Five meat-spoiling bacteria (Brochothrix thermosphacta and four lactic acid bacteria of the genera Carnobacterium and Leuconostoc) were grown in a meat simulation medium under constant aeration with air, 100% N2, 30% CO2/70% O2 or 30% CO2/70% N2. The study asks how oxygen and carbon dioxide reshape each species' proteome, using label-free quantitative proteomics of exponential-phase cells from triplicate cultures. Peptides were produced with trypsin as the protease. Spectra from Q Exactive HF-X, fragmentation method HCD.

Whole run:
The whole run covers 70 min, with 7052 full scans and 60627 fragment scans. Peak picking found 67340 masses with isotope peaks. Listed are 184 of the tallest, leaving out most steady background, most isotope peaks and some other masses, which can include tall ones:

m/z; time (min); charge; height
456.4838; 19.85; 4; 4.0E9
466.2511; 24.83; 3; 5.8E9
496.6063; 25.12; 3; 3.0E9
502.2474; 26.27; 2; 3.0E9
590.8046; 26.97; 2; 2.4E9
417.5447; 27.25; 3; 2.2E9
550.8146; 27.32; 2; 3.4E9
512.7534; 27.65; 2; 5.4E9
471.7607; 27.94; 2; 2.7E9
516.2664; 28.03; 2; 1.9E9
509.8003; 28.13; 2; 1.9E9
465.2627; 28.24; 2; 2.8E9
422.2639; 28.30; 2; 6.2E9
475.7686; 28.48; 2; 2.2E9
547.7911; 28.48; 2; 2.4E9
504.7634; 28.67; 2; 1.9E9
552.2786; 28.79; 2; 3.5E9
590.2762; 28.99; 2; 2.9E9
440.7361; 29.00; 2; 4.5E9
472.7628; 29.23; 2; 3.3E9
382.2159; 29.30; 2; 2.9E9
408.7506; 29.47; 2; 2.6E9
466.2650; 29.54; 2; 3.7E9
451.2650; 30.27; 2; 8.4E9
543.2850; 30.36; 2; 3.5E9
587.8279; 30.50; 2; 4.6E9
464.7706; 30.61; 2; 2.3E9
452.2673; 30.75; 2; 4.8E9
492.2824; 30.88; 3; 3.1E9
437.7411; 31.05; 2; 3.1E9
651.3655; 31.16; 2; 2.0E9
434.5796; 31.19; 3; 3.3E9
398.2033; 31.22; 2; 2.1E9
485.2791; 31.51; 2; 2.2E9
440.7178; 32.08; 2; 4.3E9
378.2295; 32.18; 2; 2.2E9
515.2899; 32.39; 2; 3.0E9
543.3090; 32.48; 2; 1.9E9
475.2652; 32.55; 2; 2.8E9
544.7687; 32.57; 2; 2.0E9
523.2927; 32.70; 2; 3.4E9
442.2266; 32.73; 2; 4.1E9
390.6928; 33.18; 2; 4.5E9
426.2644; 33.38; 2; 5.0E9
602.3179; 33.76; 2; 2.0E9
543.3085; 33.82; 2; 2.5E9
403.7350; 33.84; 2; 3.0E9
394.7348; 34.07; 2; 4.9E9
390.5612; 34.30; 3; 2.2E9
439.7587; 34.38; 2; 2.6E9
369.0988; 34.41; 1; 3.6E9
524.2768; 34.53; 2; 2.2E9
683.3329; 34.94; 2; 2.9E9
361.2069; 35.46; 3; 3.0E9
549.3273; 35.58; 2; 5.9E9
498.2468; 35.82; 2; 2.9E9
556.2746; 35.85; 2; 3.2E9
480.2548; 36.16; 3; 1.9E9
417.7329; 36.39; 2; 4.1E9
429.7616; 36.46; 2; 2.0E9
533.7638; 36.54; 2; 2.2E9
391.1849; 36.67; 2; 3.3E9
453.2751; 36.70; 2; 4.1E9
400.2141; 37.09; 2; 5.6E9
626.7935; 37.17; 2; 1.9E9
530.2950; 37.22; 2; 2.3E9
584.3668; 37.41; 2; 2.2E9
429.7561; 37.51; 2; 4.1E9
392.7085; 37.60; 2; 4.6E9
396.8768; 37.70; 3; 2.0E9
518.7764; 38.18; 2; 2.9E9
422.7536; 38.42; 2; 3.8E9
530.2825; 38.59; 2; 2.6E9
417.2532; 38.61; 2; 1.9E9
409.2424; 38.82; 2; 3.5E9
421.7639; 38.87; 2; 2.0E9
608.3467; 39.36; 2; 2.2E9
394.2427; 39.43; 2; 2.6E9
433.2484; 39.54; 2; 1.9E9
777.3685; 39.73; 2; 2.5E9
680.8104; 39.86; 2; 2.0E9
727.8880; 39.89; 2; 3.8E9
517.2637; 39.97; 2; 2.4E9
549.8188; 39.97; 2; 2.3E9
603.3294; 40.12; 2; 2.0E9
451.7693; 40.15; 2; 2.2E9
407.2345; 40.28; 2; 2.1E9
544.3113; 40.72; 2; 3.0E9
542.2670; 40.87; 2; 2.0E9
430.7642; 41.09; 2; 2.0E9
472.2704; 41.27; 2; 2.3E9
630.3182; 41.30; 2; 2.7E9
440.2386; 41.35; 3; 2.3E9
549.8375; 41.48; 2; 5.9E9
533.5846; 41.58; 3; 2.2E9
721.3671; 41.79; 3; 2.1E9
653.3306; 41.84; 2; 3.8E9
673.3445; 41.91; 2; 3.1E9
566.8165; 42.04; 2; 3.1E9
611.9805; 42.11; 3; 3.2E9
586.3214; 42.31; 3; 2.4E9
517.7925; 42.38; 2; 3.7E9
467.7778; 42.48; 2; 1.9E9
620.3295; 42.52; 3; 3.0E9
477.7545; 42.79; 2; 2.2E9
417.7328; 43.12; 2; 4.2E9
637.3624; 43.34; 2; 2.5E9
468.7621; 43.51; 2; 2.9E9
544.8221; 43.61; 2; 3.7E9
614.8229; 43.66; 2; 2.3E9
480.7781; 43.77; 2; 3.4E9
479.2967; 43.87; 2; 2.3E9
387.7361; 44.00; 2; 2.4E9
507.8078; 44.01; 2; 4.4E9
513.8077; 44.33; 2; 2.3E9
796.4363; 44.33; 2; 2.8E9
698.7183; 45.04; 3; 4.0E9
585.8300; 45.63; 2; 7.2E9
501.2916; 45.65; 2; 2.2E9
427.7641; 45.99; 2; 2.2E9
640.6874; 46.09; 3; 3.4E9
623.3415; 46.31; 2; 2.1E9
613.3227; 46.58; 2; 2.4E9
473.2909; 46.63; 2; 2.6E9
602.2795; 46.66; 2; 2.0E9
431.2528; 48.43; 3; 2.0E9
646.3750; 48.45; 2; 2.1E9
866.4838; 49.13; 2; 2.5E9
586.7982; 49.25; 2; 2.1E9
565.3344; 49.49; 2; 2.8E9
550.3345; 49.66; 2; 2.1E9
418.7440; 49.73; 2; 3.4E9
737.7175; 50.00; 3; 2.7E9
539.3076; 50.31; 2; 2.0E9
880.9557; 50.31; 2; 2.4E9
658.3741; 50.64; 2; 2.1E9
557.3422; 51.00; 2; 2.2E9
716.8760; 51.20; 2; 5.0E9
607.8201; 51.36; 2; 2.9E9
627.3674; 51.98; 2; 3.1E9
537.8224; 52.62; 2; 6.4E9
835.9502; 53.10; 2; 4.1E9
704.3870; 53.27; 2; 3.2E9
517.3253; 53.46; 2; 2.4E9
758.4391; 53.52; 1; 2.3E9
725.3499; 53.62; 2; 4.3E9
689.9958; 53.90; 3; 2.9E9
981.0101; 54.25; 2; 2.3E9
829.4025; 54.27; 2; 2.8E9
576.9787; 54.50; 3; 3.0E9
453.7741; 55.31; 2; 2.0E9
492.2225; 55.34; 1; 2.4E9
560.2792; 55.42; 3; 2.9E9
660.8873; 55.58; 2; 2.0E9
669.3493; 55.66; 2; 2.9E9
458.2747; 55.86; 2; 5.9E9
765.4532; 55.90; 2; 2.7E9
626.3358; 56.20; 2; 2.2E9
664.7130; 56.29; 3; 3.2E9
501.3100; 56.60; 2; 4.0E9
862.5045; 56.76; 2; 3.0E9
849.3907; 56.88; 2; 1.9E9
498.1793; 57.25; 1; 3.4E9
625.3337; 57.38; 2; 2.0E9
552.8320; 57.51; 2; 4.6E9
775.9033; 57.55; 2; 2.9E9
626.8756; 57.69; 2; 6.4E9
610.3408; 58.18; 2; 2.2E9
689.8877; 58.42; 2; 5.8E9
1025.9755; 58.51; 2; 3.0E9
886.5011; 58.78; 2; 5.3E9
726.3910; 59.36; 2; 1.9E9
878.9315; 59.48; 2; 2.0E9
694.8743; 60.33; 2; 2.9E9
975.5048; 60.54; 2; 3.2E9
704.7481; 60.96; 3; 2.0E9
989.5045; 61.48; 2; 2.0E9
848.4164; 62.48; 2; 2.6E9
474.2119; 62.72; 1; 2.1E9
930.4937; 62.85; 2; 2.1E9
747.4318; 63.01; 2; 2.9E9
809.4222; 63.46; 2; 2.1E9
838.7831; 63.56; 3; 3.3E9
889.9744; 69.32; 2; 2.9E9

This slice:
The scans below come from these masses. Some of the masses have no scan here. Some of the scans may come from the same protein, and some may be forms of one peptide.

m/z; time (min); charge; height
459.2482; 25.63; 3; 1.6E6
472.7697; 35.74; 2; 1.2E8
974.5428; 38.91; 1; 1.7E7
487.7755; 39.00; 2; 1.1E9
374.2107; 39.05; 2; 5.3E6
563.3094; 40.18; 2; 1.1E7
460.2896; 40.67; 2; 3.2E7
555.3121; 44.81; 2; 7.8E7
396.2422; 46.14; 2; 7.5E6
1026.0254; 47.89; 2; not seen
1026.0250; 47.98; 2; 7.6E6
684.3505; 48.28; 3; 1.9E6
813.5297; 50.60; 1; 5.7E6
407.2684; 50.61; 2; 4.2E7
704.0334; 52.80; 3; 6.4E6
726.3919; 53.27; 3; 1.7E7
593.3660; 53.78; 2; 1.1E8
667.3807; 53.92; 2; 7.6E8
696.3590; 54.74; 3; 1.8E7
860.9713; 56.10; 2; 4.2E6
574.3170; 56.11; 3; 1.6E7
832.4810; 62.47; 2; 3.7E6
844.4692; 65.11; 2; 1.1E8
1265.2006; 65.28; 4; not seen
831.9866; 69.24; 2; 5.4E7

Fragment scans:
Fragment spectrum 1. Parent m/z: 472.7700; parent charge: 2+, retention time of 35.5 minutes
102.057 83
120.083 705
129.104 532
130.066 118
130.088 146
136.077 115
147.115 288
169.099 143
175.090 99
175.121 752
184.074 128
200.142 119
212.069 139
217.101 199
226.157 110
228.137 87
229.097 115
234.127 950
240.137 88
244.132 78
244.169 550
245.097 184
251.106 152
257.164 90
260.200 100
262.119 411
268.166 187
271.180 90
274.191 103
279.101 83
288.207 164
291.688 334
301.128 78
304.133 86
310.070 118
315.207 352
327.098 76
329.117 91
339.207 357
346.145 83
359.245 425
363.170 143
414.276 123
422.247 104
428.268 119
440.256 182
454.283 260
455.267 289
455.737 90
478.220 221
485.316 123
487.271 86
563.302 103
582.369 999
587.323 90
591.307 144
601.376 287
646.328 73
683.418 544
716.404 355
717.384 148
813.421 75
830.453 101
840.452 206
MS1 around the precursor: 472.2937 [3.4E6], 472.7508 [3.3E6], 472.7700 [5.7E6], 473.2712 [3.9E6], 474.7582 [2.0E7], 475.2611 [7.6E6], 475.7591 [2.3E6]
Interpretation: NFTPAVAPK [99%]
From: Transcription antitermination protein NusB (nusB, A0AB35G200)
Explained peaks:
120.083	imm. F
129.104	y1-H2O+
130.088	y1-NH3+
147.115	y1+
169.099	PA internal
226.157	y2-H2O+
234.127	a2+
244.169	y2+
245.097	b2-NH3+
262.119	b2+
291.688	y6++
315.207	y3+
339.207	PAVA internal
346.145	b3-NH3+
363.170	b3+
414.276	y4+
485.316	y5+
582.369	y6+
683.418	y7+

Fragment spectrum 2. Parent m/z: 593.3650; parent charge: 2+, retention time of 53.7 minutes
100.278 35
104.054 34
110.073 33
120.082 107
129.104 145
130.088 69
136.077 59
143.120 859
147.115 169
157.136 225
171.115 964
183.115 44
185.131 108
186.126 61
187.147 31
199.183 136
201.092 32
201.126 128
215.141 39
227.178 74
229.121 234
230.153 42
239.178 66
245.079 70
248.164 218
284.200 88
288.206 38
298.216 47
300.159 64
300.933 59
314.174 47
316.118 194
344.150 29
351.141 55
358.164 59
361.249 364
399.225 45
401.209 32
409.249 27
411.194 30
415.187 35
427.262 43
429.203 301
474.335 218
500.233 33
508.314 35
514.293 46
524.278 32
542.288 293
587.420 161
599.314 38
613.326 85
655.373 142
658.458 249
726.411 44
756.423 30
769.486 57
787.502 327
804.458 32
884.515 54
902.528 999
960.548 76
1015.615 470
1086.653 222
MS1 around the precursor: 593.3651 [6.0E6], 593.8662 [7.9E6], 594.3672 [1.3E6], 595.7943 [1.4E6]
Interpretation: VAIDEALILTK [99%]
From: Transcription antitermination protein NusB (nusB, A0AB35G200)
Explained peaks:
129.104	y1-H2O+
130.088	y1-NH3+
143.120	a2+
147.115	y1+
157.136	AI-CO internal
171.115	b2+
185.131	AI internal
187.147	LT-CO internal
199.183	LI-CO internal
201.092	EA internal
201.126	ID-CO internal
215.141	LT internal
227.178	LI internal
229.121	ID internal
230.153	y2-H2O+
245.079	DE internal
248.164	y2+
284.200	b3+
298.216	ALI internal
300.159	AID internal
314.174	EAL internal
316.118	DEA internal
358.164	IDE internal
361.249	y3+
399.225	b4+
427.262	EALI internal
429.203	AIDE internal
474.335	y4+
508.314	y9++
587.420	y5+
599.314	b6+
658.458	y6+
769.486	y7-H2O+
787.502	y7+
884.515	y8-H2O+
902.528	y8+
1015.615	y9+
1086.653	y10+

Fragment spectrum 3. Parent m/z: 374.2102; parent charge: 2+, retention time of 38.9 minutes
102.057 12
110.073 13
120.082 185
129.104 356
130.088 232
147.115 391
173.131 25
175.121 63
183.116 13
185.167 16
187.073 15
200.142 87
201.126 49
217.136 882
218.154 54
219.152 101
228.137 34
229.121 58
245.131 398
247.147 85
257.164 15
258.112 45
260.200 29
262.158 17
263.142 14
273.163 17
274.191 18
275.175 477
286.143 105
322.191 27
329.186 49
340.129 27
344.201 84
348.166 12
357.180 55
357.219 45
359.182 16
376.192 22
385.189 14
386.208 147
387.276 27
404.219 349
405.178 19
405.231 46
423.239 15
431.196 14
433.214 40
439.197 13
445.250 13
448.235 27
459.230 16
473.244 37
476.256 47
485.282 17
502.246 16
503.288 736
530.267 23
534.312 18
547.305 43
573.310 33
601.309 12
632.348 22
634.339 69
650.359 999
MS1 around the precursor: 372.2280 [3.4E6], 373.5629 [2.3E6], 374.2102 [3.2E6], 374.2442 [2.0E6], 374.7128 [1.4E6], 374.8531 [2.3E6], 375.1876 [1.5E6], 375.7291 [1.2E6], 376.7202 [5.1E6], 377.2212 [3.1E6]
Interpretation: PFVEGAK [99%]
From: Large ribosomal subunit protein bL21 (rplU, A0AB35FWM7)
Explained peaks:
102.057	imm. E
120.082	imm. F
129.104	y1-H2O+
130.088	y1-NH3+
147.115	y1+
187.073	EG internal
200.142	y2-H2O+
201.126	y2-NH3+
217.136	a2+
218.154	y2+
219.152	FV-CO internal
229.121	VE internal
245.131	b2+
247.147	FV internal
257.164	y3-H2O+
258.112	EGA internal
275.175	y3+
286.143	VEG internal
344.201	b3+
357.180	VEGA internal
376.192	FVE internal
386.208	y4-H2O+
404.219	y4+
433.214	FVEG internal
445.250	a4+
473.244	b4+
485.282	y5-H2O+
503.288	y5+
530.267	b5+
573.310	a6+
601.309	b6+
632.348	y6-H2O+
650.359	y6+

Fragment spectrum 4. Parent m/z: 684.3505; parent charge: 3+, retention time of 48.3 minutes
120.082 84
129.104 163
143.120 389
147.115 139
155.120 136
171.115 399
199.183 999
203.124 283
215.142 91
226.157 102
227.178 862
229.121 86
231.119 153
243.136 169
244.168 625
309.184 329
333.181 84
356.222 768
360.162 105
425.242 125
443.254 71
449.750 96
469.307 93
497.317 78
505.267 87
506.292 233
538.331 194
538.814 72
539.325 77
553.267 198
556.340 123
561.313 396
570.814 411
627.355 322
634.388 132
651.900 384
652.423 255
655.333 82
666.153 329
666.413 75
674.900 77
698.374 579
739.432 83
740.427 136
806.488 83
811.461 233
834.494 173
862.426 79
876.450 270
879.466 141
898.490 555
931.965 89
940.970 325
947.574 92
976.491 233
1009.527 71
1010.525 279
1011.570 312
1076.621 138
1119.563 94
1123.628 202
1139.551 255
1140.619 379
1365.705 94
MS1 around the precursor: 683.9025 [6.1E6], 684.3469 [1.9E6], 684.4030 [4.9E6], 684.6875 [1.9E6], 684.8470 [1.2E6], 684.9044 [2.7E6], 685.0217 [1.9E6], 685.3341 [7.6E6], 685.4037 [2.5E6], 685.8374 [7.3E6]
Interpretation: VAEGDTIFVEKLDATEGEK [90%]
From: Large ribosomal subunit protein bL21 (rplU, A0AB35FWM7)
Explained peaks:
120.082	imm. F
129.104	y1-H2O+
143.120	a2+
147.115	y1+
171.115	b2+
333.181	y3+
862.426	y8+
876.450	y16++
931.965	y17-H2O++
940.970	y17++
976.491	y18++
1119.563	y10+
1365.705	y12+
Probable co-eluting peptide: LLELSIHGM[Oxidation]LPK [z=2] - b2+ 227.178, y2+ 244.168, b3+ 356.222, b4+ 469.307, b5+ 556.340, y5+ 561.313, y6+ 698.374, b7+ 806.488, y7+ 811.461, y8+ 898.490, b10+ 1123.628, y10+ 1140.619

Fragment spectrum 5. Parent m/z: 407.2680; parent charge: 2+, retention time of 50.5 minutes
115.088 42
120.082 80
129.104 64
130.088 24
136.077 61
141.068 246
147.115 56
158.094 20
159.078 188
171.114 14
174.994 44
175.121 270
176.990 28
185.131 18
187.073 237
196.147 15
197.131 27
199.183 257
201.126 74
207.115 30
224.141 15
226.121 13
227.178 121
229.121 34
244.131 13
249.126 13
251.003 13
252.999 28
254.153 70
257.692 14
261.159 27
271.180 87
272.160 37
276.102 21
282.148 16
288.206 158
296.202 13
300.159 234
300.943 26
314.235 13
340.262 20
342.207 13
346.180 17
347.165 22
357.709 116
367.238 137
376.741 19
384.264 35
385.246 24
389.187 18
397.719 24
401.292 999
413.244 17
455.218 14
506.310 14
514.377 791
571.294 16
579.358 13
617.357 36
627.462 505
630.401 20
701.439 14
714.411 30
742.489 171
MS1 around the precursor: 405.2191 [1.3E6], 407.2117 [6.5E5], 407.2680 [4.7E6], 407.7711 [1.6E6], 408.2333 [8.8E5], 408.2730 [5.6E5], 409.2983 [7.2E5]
Interpretation: ADLIILR [99%]
From: Transcription antitermination protein NusB (nusB, A0AB35G200)
Explained peaks:
158.094	y1-NH3+
159.078	a2+
175.121	y1+
187.073	b2+
199.183	LI-CO internal
201.126	DL-CO internal
227.178	LI internal
229.121	DL internal
257.692	y4++
271.180	y2-NH3+
272.160	a3+
282.148	b3-H2O+
288.206	y2+
300.159	b3+
314.235	y5++
340.262	LII internal
342.207	DLI internal
384.264	y3-NH3+
385.246	a4+
401.292	y3+
413.244	b4+
514.377	y4+
627.462	y5+
742.489	y6+

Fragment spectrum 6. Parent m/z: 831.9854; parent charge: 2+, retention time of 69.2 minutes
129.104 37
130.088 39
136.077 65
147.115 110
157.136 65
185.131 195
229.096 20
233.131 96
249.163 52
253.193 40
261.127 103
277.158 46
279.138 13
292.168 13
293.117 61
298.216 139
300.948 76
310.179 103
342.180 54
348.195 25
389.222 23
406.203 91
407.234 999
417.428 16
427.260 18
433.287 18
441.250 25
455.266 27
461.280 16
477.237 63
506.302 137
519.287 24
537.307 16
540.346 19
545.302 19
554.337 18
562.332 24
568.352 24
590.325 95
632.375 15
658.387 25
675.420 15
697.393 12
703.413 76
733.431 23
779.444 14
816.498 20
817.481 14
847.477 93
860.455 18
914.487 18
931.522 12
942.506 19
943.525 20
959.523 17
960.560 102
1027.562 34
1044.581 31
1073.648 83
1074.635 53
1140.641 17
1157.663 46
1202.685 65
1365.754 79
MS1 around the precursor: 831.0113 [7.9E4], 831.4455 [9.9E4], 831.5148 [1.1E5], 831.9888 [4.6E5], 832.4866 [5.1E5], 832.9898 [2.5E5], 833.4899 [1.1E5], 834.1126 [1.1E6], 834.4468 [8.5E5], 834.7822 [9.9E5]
Interpretation: LAIYELLNNLVPYK [99%]
From: Transcription antitermination protein NusB (nusB, A0AB35G200)
Explained peaks:
129.104	y1-H2O+
130.088	y1-NH3+
136.077	imm. Y
147.115	y1+
157.136	a2+
185.131	b2+
229.096	NN internal
233.131	PY-CO internal
249.163	IY-CO internal
261.127	PY internal
277.158	IY internal
292.168	y2-H2O+
293.117	YE internal
298.216	b3+
310.179	y2+
342.180	LNN internal
348.195	AIY internal
389.222	y3-H2O+
406.203	IYE internal
407.234	y3+
433.287	a4+
441.250	NNLV internal
455.266	LLNN internal
461.280	b4+
477.237	AIYE internal
506.302	y4+
519.287	IYEL internal
562.332	a5+
590.325	b5+
675.420	a6+
703.413	b6+
733.431	y6+
816.498	b7+
847.477	y7+
943.525	y8-NH3+
960.560	y8+
1027.562	b9-NH3+
1044.581	b9+
1073.648	y9+
1140.641	b10-NH3+
1157.663	b10+
1202.685	y10+
1365.754	y11+

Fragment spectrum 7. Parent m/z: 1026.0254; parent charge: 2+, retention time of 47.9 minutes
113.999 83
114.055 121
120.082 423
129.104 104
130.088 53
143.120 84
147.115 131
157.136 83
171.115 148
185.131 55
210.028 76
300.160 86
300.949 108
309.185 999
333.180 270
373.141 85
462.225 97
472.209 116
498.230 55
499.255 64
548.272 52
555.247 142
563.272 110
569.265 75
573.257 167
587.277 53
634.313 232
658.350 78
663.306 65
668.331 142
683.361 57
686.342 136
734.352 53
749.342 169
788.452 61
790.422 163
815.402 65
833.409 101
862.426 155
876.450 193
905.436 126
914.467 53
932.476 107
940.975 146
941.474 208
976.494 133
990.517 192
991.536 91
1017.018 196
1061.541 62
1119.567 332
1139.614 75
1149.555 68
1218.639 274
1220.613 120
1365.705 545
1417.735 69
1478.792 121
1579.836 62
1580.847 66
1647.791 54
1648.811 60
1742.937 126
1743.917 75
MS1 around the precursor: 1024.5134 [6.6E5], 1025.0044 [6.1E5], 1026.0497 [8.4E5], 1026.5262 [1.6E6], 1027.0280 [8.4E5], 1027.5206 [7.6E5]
The same neutral mass as scan 4, in a different charge state and at about the same time. Recurring here: that scan's y1+, y3+, y8+, y10+, y12+, y16++, y17++ and y18++.
Interpretation: VAEGDTIFVEKLDATEGEK [99%]
From: Large ribosomal subunit protein bL21 (rplU, A0AB35FWM7)
Explained peaks:
120.082	imm. F
129.104	y1-H2O+
130.088	y1-NH3+
143.120	a2+
147.115	y1+
171.115	b2+
300.160	b3+
333.180	y3+
373.141	AEGD internal
462.225	y4+
472.209	b5+
555.247	b6-H2O+
563.272	y5+
573.257	b6+
634.313	y6+
658.350	a7+
668.331	b7-H2O+
683.361	y12++
686.342	b7+
749.342	y7+
790.422	y14++
815.402	b8-H2O+
833.409	b8+
862.426	y8+
876.450	y16++
914.467	b9-H2O+
932.476	b9+
940.975	y17++
941.474	y17++ isotope
976.494	y18++
990.517	y9+
1017.018	prec-H2O++
1061.541	b10+
1119.567	y10+
1218.639	y11+
1365.705	y12+
1417.735	b13+
1478.792	y13+
1579.836	y14+
1580.847	y14+ isotope

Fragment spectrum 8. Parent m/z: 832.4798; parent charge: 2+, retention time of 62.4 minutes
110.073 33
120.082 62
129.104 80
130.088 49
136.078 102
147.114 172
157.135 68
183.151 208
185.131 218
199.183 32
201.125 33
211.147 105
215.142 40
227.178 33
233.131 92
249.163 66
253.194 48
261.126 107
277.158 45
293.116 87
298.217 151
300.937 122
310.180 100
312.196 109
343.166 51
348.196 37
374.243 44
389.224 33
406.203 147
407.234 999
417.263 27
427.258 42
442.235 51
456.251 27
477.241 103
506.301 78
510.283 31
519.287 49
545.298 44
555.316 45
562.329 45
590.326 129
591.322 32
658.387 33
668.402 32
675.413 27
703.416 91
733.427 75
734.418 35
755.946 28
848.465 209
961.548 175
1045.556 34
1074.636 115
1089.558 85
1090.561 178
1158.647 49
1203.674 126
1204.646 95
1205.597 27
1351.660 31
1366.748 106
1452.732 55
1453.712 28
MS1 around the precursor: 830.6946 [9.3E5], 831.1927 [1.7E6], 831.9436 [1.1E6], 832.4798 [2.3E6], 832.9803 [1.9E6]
Against scan 6, this peptide measures about 0.99 Da heavier. Shared peaks include that scan's b2+, b3+, b5+, b6+, y1+, y2+, y3+ and y4+. Moved by the same mass: that scan's b9+ to 1045.556, b10+ to 1158.647, y6+ to 734.418, y7+ to 848.465, y8+ to 961.548.
Interpretation: LAIYELLNN[Deamidated]LVPYK [55%]; alternatively LAIYELLN[Deamidated]NLVPYK [45%]
Same sequence; the site is what is uncertain.
From: Transcription antitermination protein NusB (nusB, A0AB35G200)
Explained peaks (best match):
129.104	y1-H2O+
130.088	y1-NH3+
136.078	imm. Y
147.114	y1+
157.135	a2+
185.131	b2+
199.183	LL-CO internal
227.178	LL internal
233.131	PY-CO internal
249.163	IY-CO internal
261.126	PY internal
277.158	IY internal
293.116	YE internal
298.217	b3+
310.180	y2+
343.166	LNN[Deamidated] internal
348.196	AIY internal
389.224	y3-H2O+
406.203	IYE internal
407.234	y3+
442.235	NN[Deamidated]LV internal
456.251	LLNN[Deamidated] internal
477.241	AIYE internal
506.301	y4+
519.287	IYEL internal
562.329	a5+
590.326	b5+
675.413	a6+
703.416	b6+
734.418	y6+
848.465	y7+
961.548	y8+
1045.556	b9+
1074.636	y9+
1158.647	b10+
1203.674	y10+
1366.748	y11+

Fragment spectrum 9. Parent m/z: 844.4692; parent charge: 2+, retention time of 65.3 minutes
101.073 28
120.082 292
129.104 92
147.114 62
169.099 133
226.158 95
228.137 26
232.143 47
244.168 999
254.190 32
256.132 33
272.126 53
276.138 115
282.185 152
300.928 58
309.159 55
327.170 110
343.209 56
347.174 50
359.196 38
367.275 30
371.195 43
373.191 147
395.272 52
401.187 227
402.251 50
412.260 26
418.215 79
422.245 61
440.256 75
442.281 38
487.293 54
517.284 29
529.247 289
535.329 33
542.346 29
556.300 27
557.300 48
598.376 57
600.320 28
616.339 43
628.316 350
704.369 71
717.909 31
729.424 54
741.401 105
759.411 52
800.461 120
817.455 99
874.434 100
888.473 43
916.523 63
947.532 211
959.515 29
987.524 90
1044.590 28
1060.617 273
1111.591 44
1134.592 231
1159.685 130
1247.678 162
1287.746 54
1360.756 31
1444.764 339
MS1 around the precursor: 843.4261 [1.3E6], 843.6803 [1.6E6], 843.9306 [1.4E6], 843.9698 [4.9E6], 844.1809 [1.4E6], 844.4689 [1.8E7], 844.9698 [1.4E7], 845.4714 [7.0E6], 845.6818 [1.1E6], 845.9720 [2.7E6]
Interpretation: [Gln->pyro-Glu]-QAAFQVLFALEKDPK [99%]
From: Transcription antitermination protein NusB (nusB, A0AB35G200)
Explained peaks:
101.073	imm. Q
120.082	imm. F
129.104	y1-H2O+
147.114	y1+
226.158	y2-H2O+
228.137	QV internal
244.168	y2+
276.138	FQ internal
347.174	AFQ internal
359.196	y3+
373.191	a4+
401.187	b4+
418.215	AAFQ internal
487.293	y4+
529.247	b5+
600.320	a6+
616.339	y5+
628.316	b6+
717.909	y12++
729.424	y6+
741.401	b7+
800.461	y7+
888.473	b8+
947.532	y8+
959.515	b9+
1060.617	y9+
1159.685	y10+
1287.746	y11+
1444.764	b13+
Probable co-eluting peptide: SAPAIIFIDEIDAVGR [z=2] - y2+ 232.143, b3+ 256.132, b4+ 327.170, y4+ 402.251, b5+ 440.256, y7+ 759.411, y8+ 874.434, y9+ 987.524, y10+ 1134.592, y11+ 1247.678, y12+ 1360.756

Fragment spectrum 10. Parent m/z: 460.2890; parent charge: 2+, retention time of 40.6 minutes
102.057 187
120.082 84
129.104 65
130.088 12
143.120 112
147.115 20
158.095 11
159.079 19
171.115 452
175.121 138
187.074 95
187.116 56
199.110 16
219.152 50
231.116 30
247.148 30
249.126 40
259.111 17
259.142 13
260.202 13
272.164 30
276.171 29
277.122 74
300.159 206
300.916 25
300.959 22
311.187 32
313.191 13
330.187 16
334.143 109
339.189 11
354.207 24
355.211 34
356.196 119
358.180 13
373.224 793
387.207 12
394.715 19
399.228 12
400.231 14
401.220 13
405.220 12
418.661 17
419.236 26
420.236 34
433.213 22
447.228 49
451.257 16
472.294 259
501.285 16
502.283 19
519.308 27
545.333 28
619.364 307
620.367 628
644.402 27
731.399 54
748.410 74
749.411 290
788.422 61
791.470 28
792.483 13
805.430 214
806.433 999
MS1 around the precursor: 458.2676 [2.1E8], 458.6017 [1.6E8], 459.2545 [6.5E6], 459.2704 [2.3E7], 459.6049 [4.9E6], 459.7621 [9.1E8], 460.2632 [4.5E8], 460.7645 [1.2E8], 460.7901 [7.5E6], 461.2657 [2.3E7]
Interpretation: KFVN[Deamidated]GLLK [50%]; alternatively none of these [50%]
From: Transcription antitermination protein NusB (nusB, A0AB35G200), if the peptide is right
Explained peaks:
120.082	imm. F
129.104	y1-H2O+
130.088	y1-NH3+
147.115	y1+
259.142	b2-NH3+
260.202	y2+
276.171	b2+
545.333	y5+
644.402	y6+
791.470	y7+

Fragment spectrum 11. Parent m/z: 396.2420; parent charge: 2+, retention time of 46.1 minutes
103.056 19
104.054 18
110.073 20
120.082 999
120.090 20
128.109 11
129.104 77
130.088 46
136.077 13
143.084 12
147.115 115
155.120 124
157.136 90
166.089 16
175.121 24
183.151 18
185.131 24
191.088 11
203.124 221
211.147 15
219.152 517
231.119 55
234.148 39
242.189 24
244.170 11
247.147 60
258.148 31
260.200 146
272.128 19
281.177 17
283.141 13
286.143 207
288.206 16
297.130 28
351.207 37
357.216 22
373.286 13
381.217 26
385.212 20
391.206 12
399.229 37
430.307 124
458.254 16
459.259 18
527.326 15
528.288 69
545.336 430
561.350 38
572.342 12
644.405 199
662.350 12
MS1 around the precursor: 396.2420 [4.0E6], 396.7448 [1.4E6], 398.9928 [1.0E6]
Interpretation: FVN[Deamidated]GLLK [98%]
From: Transcription antitermination protein NusB (nusB, A0AB35G200)
Explained peaks:
120.082	imm. F
129.104	y1-H2O+
130.088	y1-NH3+
147.115	y1+
219.152	a2+
242.189	y2-H2O+
247.147	b2+
260.200	y2+
272.128	VN[Deamidated]G internal
286.143	N[Deamidated]GL internal
373.286	y3+
385.212	VN[Deamidated]GL internal
399.229	N[Deamidated]GLL internal
430.307	y4+
545.336	y5+
644.405	y6+

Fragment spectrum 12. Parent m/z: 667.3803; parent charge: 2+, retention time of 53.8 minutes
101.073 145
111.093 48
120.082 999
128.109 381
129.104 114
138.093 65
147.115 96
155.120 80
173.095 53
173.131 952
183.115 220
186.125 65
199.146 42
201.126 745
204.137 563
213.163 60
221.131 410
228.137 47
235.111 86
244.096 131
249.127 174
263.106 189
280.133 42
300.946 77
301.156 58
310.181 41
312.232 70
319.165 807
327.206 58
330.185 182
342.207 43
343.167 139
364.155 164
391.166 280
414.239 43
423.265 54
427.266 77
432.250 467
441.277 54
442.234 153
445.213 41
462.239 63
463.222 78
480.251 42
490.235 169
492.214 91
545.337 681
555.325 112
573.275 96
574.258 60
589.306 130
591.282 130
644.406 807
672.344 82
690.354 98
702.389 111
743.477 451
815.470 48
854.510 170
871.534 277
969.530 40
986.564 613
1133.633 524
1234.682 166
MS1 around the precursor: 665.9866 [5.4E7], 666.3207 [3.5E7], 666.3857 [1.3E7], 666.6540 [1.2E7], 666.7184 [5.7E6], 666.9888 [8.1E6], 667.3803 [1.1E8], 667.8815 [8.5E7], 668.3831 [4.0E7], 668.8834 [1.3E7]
Interpretation: VTFDQVVLIDGK [99%]
From: Large ribosomal subunit protein bL21 (rplU, A0AB35FWM7)
Explained peaks:
101.073	imm. Q
120.082	imm. F
129.104	y1-H2O+
147.115	y1+
173.131	a2+
183.115	b2-H2O+
186.125	y2-H2O+
199.146	VV internal
201.126	b2+
204.137	y2+
213.163	VL internal
221.131	TF-CO internal
228.137	QV internal
235.111	FD-CO internal
244.096	DQ internal
249.127	TF internal
263.106	FD internal
301.156	y3-H2O+
312.232	VVL internal
319.165	y3+
327.206	QVV internal
330.185	b3-H2O+
342.207	LID internal
343.167	DQV internal
364.155	TFD internal
391.166	FDQ internal
414.239	y4-H2O+
427.266	y8-H2O++
432.250	y4+
441.277	VLID internal
442.234	DQVV internal
445.213	b4-H2O+
463.222	b4+
490.235	FDQV internal
492.214	TFDQ internal
545.337	y5+
573.275	b5-H2O+
574.258	b5-NH3+
591.282	b5+
644.406	y6+
672.344	b6-H2O+
690.354	b6+
743.477	y7+
854.510	y8-NH3+
871.534	y8+
969.530	y9-NH3+
986.564	y9+
1133.633	y10+
1234.682	y11+

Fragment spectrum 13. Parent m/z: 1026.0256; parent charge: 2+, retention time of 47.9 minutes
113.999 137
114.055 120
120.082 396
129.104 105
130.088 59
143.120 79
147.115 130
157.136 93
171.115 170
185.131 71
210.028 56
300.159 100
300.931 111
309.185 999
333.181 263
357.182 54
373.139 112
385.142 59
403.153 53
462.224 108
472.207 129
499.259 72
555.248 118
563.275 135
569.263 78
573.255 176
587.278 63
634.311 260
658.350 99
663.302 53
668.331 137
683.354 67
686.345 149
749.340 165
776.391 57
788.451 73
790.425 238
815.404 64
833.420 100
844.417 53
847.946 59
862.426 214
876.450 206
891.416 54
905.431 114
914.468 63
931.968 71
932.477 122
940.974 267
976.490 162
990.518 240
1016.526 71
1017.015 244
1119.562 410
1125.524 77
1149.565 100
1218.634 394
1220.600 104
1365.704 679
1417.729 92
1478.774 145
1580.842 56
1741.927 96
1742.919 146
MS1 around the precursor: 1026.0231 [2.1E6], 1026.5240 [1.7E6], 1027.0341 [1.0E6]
The same precursor as scan 7 and at about the same time. Shared peaks include scan 7's y11+, y12+, y12++, y13+, y14++, y16++, y17++ and y18++.
Interpretation: VAEGDTIFVEKLDATEGEK [99%]
From: Large ribosomal subunit protein bL21 (rplU, A0AB35FWM7)
Explained peaks:
120.082	imm. F
129.104	y1-H2O+
130.088	y1-NH3+
143.120	a2+
147.115	y1+
171.115	b2+
300.159	b3+
333.181	y3+
357.182	b4+
373.139	AEGD internal
403.153	EGDT internal
462.224	y4+
472.207	b5+
555.248	b6-H2O+
563.275	y5+
573.255	b6+
634.311	y6+
658.350	a7+
668.331	b7-H2O+
683.354	y12++
686.345	b7+
749.340	y7+
790.425	y14++
815.404	b8-H2O+
833.420	b8+
844.417	y8-H2O+
847.946	y15++
862.426	y8+
876.450	y16++
914.468	b9-H2O+
931.968	y17-H2O++
932.477	b9+
940.974	y17++
976.490	y18++
990.518	y9+
1017.015	prec-H2O++
1119.562	y10+
1218.634	y11+
1365.704	y12+
1417.729	b13+
1478.774	y13+

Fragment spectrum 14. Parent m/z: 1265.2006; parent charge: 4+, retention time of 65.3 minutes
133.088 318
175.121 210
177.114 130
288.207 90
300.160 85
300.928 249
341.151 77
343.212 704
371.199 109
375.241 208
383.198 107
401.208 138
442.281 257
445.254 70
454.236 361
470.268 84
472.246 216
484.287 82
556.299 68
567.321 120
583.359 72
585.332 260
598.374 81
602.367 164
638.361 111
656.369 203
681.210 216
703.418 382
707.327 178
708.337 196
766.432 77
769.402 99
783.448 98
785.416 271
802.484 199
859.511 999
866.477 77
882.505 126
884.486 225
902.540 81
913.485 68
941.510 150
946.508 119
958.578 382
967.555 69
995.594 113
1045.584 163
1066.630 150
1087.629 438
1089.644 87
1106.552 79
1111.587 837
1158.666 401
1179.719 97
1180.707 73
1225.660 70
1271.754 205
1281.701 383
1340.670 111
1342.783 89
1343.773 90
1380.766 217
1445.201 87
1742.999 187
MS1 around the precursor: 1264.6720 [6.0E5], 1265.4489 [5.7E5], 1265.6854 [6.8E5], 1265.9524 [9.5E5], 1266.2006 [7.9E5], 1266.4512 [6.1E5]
Interpretation: unassigned

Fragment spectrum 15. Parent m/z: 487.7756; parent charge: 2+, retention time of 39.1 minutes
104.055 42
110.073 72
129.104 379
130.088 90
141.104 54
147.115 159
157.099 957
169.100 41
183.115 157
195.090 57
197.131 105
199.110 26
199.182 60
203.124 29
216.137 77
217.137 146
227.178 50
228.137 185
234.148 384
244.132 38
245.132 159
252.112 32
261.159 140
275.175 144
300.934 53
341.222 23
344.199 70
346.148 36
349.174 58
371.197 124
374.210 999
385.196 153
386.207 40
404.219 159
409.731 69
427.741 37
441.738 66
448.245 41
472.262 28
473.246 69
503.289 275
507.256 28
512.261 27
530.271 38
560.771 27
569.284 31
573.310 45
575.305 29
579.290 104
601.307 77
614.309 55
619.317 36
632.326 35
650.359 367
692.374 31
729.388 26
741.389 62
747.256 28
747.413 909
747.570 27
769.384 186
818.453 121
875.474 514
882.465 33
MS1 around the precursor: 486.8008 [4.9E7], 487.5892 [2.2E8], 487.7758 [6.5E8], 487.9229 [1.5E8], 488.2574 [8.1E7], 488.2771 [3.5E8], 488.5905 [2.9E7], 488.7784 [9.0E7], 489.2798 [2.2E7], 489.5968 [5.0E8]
Against scan 3, the neutral mass is about 227.13 Da heavier. The peaks in common include scan 3's y1+, y3+, y4+, y5+ and y6+. Moved by the same mass: that scan's b2+ to 472.262 (b5+ here).
Interpretation: VGAPFVEGAK [99%]
From: Large ribosomal subunit protein bL21 (rplU, A0AB35FWM7)
Explained peaks:
129.104	a2+
130.088	y1-NH3+
141.104	AP-CO internal
147.115	y1+
157.099	b2+
169.100	AP internal
217.137	PF-CO internal
228.137	b3+
245.132	PF internal
275.175	y3+
344.199	PFV internal
374.210	y7++
386.207	y4-H2O+
404.219	y4+
409.731	y8++
472.262	b5+
473.246	PFVE internal
503.289	y5+
530.271	PFVEG internal
601.307	PFVEGA internal
650.359	y6+
747.413	y7+
818.453	y8+
875.474	y9+

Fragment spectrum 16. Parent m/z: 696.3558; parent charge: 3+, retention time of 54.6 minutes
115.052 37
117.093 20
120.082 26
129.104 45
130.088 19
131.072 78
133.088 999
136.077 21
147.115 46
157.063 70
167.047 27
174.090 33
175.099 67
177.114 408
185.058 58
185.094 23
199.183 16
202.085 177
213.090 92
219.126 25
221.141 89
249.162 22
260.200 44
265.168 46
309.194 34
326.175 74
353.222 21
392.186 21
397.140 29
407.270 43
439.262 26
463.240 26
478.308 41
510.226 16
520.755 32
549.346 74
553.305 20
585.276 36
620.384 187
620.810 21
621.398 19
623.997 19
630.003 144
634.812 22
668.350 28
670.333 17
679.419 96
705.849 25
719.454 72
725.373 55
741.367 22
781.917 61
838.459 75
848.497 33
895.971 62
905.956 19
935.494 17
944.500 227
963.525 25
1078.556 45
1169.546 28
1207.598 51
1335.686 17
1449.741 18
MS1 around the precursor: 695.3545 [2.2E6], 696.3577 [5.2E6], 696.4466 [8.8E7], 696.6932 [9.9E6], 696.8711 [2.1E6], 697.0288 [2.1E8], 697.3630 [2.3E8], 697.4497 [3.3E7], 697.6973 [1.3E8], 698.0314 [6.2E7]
Interpretation: LYDIVLEGKDYDDYLPR [30%]; alternatively none of these [70%]
From: Transcription antitermination protein NusB (nusB, A0AB35G200), if the peptide is right
Explained peaks:
136.077	imm. Y
249.162	a2+
392.186	b3+
905.956	y15++

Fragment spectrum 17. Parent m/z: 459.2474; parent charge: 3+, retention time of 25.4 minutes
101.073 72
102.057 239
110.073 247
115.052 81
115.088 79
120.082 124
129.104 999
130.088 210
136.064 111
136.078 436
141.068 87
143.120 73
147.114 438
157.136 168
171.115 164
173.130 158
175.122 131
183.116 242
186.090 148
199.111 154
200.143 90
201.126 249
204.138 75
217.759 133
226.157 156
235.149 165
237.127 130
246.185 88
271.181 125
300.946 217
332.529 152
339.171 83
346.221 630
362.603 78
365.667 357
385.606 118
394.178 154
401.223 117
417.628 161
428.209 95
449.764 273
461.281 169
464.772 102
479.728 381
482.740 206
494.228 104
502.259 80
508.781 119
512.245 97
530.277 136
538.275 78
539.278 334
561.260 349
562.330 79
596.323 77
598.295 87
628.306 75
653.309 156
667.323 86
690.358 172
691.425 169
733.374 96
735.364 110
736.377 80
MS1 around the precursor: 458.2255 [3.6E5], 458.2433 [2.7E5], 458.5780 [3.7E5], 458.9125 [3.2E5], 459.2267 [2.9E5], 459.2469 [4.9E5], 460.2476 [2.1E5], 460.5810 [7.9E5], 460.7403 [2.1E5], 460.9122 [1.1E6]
Interpretation: NAIESKLEQTDK [60%]; alternatively none of these [40%]
From: Tryptophan synthase alpha chain (trpA, A0A2X0QID5, Brochothrix thermosphacta), if the peptide is right
Explained peaks:
101.073	imm. Q
102.057	imm. E
129.104	y1-H2O+
130.088	y1-NH3+
147.114	y1+
186.090	b2+
237.127	y4-H2O++
271.181	a3+
428.209	b4+
530.277	y9-H2O++
539.278	y9++
733.374	y6+

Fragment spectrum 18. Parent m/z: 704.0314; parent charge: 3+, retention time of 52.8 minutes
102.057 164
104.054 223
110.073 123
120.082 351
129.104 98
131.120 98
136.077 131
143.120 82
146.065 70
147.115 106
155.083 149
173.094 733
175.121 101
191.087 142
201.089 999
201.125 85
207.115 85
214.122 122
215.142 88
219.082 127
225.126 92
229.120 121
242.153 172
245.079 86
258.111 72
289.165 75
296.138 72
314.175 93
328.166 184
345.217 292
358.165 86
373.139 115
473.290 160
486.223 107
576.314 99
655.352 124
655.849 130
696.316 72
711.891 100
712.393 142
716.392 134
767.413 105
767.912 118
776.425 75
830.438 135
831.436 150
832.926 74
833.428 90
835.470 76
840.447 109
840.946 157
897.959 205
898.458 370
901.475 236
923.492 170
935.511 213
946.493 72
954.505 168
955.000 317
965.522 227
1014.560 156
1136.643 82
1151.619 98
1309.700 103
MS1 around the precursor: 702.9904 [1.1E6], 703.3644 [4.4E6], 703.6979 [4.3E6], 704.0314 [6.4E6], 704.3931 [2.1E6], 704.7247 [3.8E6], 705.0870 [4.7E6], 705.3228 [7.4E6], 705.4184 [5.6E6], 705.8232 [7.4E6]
Interpretation: AELDEQISAHLANGWAINR with an M+2 precursor [98%]
From: Transcription antitermination protein NusB (nusB, A0AB35G200)
Explained peaks:
102.057	imm. E
110.073	imm. H
173.094	a2+
175.121	y1+
201.089	b2+
201.125	IS internal
229.120	LD internal
242.153	QI internal
245.079	DE internal
258.111	EQ internal
289.165	y2+
296.138	SAH internal
314.175	b3+
358.165	ELD internal
373.139	DEQ internal
473.290	y4+
486.223	LDEQ internal
576.314	y10++
655.352	y12++
655.849	y12++ isotope
711.891	y13++
712.393	y13++ isotope
716.392	y6+
767.413	y14-NH3++
767.912	y14-NH3++ isotope
830.438	y7+
831.436	y15-H2O++
840.447	y15++
840.946	y15++ isotope
897.959	y16++
898.458	y16++ isotope
901.475	y8+
954.505	y17++
955.000	y17++ isotope
1014.560	y9+
1151.619	y10+
1309.700	y12+

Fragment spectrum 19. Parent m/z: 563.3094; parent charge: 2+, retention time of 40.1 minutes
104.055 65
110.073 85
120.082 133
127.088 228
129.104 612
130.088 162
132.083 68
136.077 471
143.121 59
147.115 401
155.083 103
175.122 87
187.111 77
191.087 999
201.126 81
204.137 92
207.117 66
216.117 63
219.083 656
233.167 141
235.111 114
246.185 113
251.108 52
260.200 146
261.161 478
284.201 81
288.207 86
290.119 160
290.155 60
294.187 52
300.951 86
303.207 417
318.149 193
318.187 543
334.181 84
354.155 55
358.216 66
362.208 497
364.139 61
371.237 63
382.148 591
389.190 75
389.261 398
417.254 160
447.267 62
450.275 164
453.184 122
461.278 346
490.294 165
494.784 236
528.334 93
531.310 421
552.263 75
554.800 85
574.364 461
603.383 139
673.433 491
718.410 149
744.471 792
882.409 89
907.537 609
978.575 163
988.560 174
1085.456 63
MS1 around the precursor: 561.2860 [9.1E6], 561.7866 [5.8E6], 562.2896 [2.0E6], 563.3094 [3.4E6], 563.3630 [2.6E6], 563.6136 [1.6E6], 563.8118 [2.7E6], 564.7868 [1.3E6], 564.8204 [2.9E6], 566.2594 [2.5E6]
Interpretation: M[Oxidation]AYAVIVTGGK [99%]
From: Large ribosomal subunit protein bL21 (rplU, A0AB35FWM7)
Explained peaks:
104.055	imm. M
129.104	y1-H2O+
130.088	y1-NH3+
136.077	imm. Y
147.115	y1+
155.083	b2-CH4SO+
187.111	y2-NH3+
191.087	a2+
201.126	VT internal
204.137	y2+
207.117	AY-CO internal
219.083	b2+
235.111	AY internal
261.161	y3+
284.201	AVI internal
318.149	b3-CH4SO+
334.181	YAV internal
354.155	a3+
362.208	y4+
364.139	b3-H2O+
382.148	b3+
389.190	b4-CH4SO+
447.267	YAVI internal
453.184	b4+
461.278	y5+
531.310	prec-CH4SO++
554.800	prec-NH3++
574.364	y6+
673.433	y7+
744.471	y8+
907.537	y9+
978.575	y10+

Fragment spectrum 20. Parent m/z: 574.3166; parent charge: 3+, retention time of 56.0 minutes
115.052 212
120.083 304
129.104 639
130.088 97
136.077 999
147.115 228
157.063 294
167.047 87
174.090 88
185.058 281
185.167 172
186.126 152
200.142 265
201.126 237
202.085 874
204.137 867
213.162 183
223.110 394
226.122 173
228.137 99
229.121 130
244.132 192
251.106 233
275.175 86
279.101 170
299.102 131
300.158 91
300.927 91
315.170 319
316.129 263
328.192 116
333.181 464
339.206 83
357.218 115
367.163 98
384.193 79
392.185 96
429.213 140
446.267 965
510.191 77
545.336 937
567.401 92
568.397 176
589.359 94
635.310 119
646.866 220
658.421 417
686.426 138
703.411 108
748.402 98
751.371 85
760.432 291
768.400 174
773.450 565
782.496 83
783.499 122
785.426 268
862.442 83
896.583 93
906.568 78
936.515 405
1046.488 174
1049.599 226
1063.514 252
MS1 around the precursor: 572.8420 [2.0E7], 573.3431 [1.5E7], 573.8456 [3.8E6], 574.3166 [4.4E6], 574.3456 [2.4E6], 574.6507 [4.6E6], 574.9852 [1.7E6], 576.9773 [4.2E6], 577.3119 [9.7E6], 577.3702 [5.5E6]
Interpretation: SNNIDKLYDIVLEGK [99%]
From: Transcription antitermination protein NusB (nusB, A0AB35G200)
Explained peaks:
129.104	y1-H2O+
130.088	y1-NH3+
136.077	imm. Y
147.115	y1+
174.090	a2+
185.058	b2-NH3+
185.167	IV-CO internal
186.126	y2-H2O+
200.142	NI-CO internal
201.126	ID-CO internal
202.085	b2+
204.137	y2+
213.162	IV internal
228.137	NI internal
229.121	ID internal
244.132	DK internal
251.106	YD-CO internal
279.101	YD internal
299.102	b3-NH3+
300.158	LEG internal
315.170	y3-H2O+
316.129	b3+
328.192	DIV internal
333.181	y3+
357.218	IDK internal
392.185	LYD internal
429.213	b4+
446.267	y4+
545.336	y5+
646.866	y11++
658.421	y6+
703.411	y12++
760.432	y13++
768.400	b7-NH3+
773.450	y7+
785.426	b7+
936.515	y8+
1046.488	b9-NH3+
1049.599	y9+
1063.514	b9+

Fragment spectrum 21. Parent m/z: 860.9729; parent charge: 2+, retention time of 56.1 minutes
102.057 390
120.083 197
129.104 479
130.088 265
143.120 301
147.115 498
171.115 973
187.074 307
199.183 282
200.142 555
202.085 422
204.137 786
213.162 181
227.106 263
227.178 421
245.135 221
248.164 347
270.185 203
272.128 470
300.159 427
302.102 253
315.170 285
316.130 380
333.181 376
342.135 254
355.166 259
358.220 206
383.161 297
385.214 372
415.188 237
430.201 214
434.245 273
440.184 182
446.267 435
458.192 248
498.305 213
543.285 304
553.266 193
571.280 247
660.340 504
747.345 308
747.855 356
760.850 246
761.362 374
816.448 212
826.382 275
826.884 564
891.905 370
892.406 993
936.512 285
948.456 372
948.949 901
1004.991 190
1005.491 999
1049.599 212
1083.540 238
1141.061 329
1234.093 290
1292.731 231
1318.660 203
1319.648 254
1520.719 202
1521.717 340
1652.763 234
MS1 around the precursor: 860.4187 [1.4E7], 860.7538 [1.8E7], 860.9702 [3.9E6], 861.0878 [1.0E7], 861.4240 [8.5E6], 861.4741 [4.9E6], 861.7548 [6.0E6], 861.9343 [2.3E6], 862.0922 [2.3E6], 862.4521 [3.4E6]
The same neutral mass as scan 20, in a different charge state and at about the same time. Shared peaks include that scan's b2+, b3+, y1+, y2+, y3+, y4+, y8+ and y9+.
Interpretation: SNNIDKLYDIVLEGK [99%]
From: Transcription antitermination protein NusB (nusB, A0AB35G200)
Explained peaks:
102.057	imm. E
129.104	y1-H2O+
130.088	y1-NH3+
147.115	y1+
202.085	b2+
204.137	y2+
315.170	y3-H2O+
316.130	b3+
333.181	y3+
446.267	y4+
936.512	y8+
1049.599	y9+
1292.731	y11+

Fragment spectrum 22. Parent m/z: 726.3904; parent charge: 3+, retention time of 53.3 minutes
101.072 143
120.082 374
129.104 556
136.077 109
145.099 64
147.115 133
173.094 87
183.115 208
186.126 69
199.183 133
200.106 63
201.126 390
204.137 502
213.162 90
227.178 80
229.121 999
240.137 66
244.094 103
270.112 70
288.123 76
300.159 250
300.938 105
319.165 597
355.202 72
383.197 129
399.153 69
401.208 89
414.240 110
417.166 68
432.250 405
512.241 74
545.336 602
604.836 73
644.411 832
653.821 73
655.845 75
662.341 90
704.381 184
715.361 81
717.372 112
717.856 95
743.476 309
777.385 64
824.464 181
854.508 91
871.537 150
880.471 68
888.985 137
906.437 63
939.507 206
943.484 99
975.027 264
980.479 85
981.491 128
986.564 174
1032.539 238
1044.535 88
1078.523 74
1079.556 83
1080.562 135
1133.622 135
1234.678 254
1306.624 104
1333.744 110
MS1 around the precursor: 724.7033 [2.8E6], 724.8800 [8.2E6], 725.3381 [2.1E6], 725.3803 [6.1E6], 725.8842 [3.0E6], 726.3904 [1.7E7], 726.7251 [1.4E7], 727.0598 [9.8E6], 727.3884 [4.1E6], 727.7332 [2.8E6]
Relative to scan 12, this peptide measures about 843.40 Da heavier. The peaks in common include that scan's y3+, y4+, y5+, y6+, y7+, y8+, y9+ and y11+. Moved by the same mass: scan 12's b2+ to 1044.535 (b10+ here), b4+ to 1306.624 (b12+ here).
Interpretation: LDATEGEKVTFDQVVLIDGK [99%]
From: Large ribosomal subunit protein bL21 (rplU, A0AB35FWM7)
Explained peaks:
101.072	imm. Q
120.082	imm. F
129.104	y1-H2O+
145.099	AT-CO internal
147.115	y1+
173.094	AT internal
186.126	y2-H2O+
199.183	LI-CO internal
201.126	a2+
204.137	y2+
213.162	VL internal
227.178	LI internal
229.121	b2+
244.094	DQ internal
270.112	DAT-H2O internal
288.123	DAT internal
300.159	b3+
319.165	y3+
383.197	b4-H2O+
401.208	b4+
414.240	y4-H2O+
417.166	DATE internal
432.250	y4+
512.241	b5-H2O+
545.336	y5+
644.411	y6+
653.821	b12++
717.856	b13++
743.476	y7+
824.464	y15++
854.508	y8-NH3+
871.537	y8+
880.471	y16-NH3++
888.985	y16++
939.507	y17++
943.484	b9+
975.027	y18++
986.564	y9+
1032.539	y19++
1044.535	b10+
1234.678	y11+
1306.624	b12+
1333.744	y12+

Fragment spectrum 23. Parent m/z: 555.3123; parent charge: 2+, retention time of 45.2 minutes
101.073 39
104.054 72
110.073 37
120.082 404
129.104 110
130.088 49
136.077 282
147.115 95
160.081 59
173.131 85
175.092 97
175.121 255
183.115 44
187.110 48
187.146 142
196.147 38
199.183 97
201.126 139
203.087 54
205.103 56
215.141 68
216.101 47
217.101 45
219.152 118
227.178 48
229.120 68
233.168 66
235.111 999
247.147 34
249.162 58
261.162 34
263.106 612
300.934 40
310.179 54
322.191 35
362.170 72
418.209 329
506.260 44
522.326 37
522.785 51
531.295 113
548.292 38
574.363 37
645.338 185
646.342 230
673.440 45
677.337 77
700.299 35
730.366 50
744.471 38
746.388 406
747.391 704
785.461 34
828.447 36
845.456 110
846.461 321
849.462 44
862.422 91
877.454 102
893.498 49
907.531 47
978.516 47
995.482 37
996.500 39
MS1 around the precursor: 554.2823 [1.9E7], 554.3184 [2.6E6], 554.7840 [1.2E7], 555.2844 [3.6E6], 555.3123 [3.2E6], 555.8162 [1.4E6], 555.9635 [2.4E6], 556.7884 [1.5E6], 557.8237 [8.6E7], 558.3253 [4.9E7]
Compared with scan 19, the neutral mass is about 15.99 Da lighter. The peaks in common include that scan's y1+, y3+, y6+, y8+ and y9+. Moved by the same mass: scan 19's b2+ to 203.087.
Interpretation: MAYAVIVTGGK [90%]
From: Large ribosomal subunit protein bL21 (rplU, A0AB35FWM7)
Explained peaks:
104.054	imm. M
129.104	y1-H2O+
130.088	y1-NH3+
136.077	imm. Y
147.115	y1+
175.092	a2+
187.110	y2-NH3+
203.087	b2+
261.162	y3+
574.363	y6+
744.471	y8+
849.462	b8+
907.531	y9+
Probable co-eluting peptide: DFVTNLGADR [z=2] - y1+ 175.121, b2+ 263.106, y4+ 418.209, y5+ 531.295, y6+ 645.338, y7+ 746.388, y8+ 845.456

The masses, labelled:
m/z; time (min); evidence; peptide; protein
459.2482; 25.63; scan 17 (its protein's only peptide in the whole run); NAIESKLEQTDK (uncertain); trpA, if the peptide is right (rests on one peptide)
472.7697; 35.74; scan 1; NFTPAVAPK; nusB
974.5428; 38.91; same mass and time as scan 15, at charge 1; VGAPFVEGAK; rplU
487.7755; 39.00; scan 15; VGAPFVEGAK; rplU
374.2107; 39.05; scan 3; PFVEGAK; rplU
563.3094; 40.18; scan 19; M[Oxidation]AYAVIVTGGK; rplU
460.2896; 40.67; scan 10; KFVN[Deamidated]GLLK (only a guess); nusB, if the peptide is right
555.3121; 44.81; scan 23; MAYAVIVTGGK; rplU
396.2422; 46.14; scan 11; FVN[Deamidated]GLLK; nusB
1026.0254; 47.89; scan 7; VAEGDTIFVEKLDATEGEK; rplU
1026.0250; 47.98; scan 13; VAEGDTIFVEKLDATEGEK; rplU
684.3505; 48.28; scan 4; VAEGDTIFVEKLDATEGEK; rplU
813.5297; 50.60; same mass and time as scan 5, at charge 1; ADLIILR; nusB
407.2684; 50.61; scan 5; ADLIILR; nusB
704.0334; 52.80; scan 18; AELDEQISAHLANGWAINR with an M+2 precursor; nusB
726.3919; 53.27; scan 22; LDATEGEKVTFDQVVLIDGK; rplU
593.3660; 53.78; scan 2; VAIDEALILTK; nusB
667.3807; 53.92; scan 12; VTFDQVVLIDGK; rplU
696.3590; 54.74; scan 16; LYDIVLEGKDYDDYLPR (only a guess); nusB, if the peptide is right
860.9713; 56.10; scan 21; SNNIDKLYDIVLEGK; nusB
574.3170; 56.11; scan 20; SNNIDKLYDIVLEGK; nusB
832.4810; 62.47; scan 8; LAIYELLNN[Deamidated]LVPYK (site uncertain); nusB
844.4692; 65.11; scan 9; [Gln->pyro-Glu]-QAAFQVLFALEKDPK; nusB
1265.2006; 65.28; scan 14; no label; -
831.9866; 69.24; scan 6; LAIYELLNNLVPYK; nusB

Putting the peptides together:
- Scans 1, 2, 5, 6, 8, 9, 11, 18, 20 and 21: 8 peptides of Transcription antitermination protein NusB (nusB, A0AB35G200). These scans cover residues 11-40, 58-76, 80-111 and 121-136 of its 138 residues. Scans 10 and 16 may belong here too.
- Scans 3, 4, 7, 12, 13, 15, 19, 22 and 23: 6 peptides of Large ribosomal subunit protein bL21 (rplU, A0AB35FWM7). These scans cover residues 1-11 and 15-55 of its 99 residues.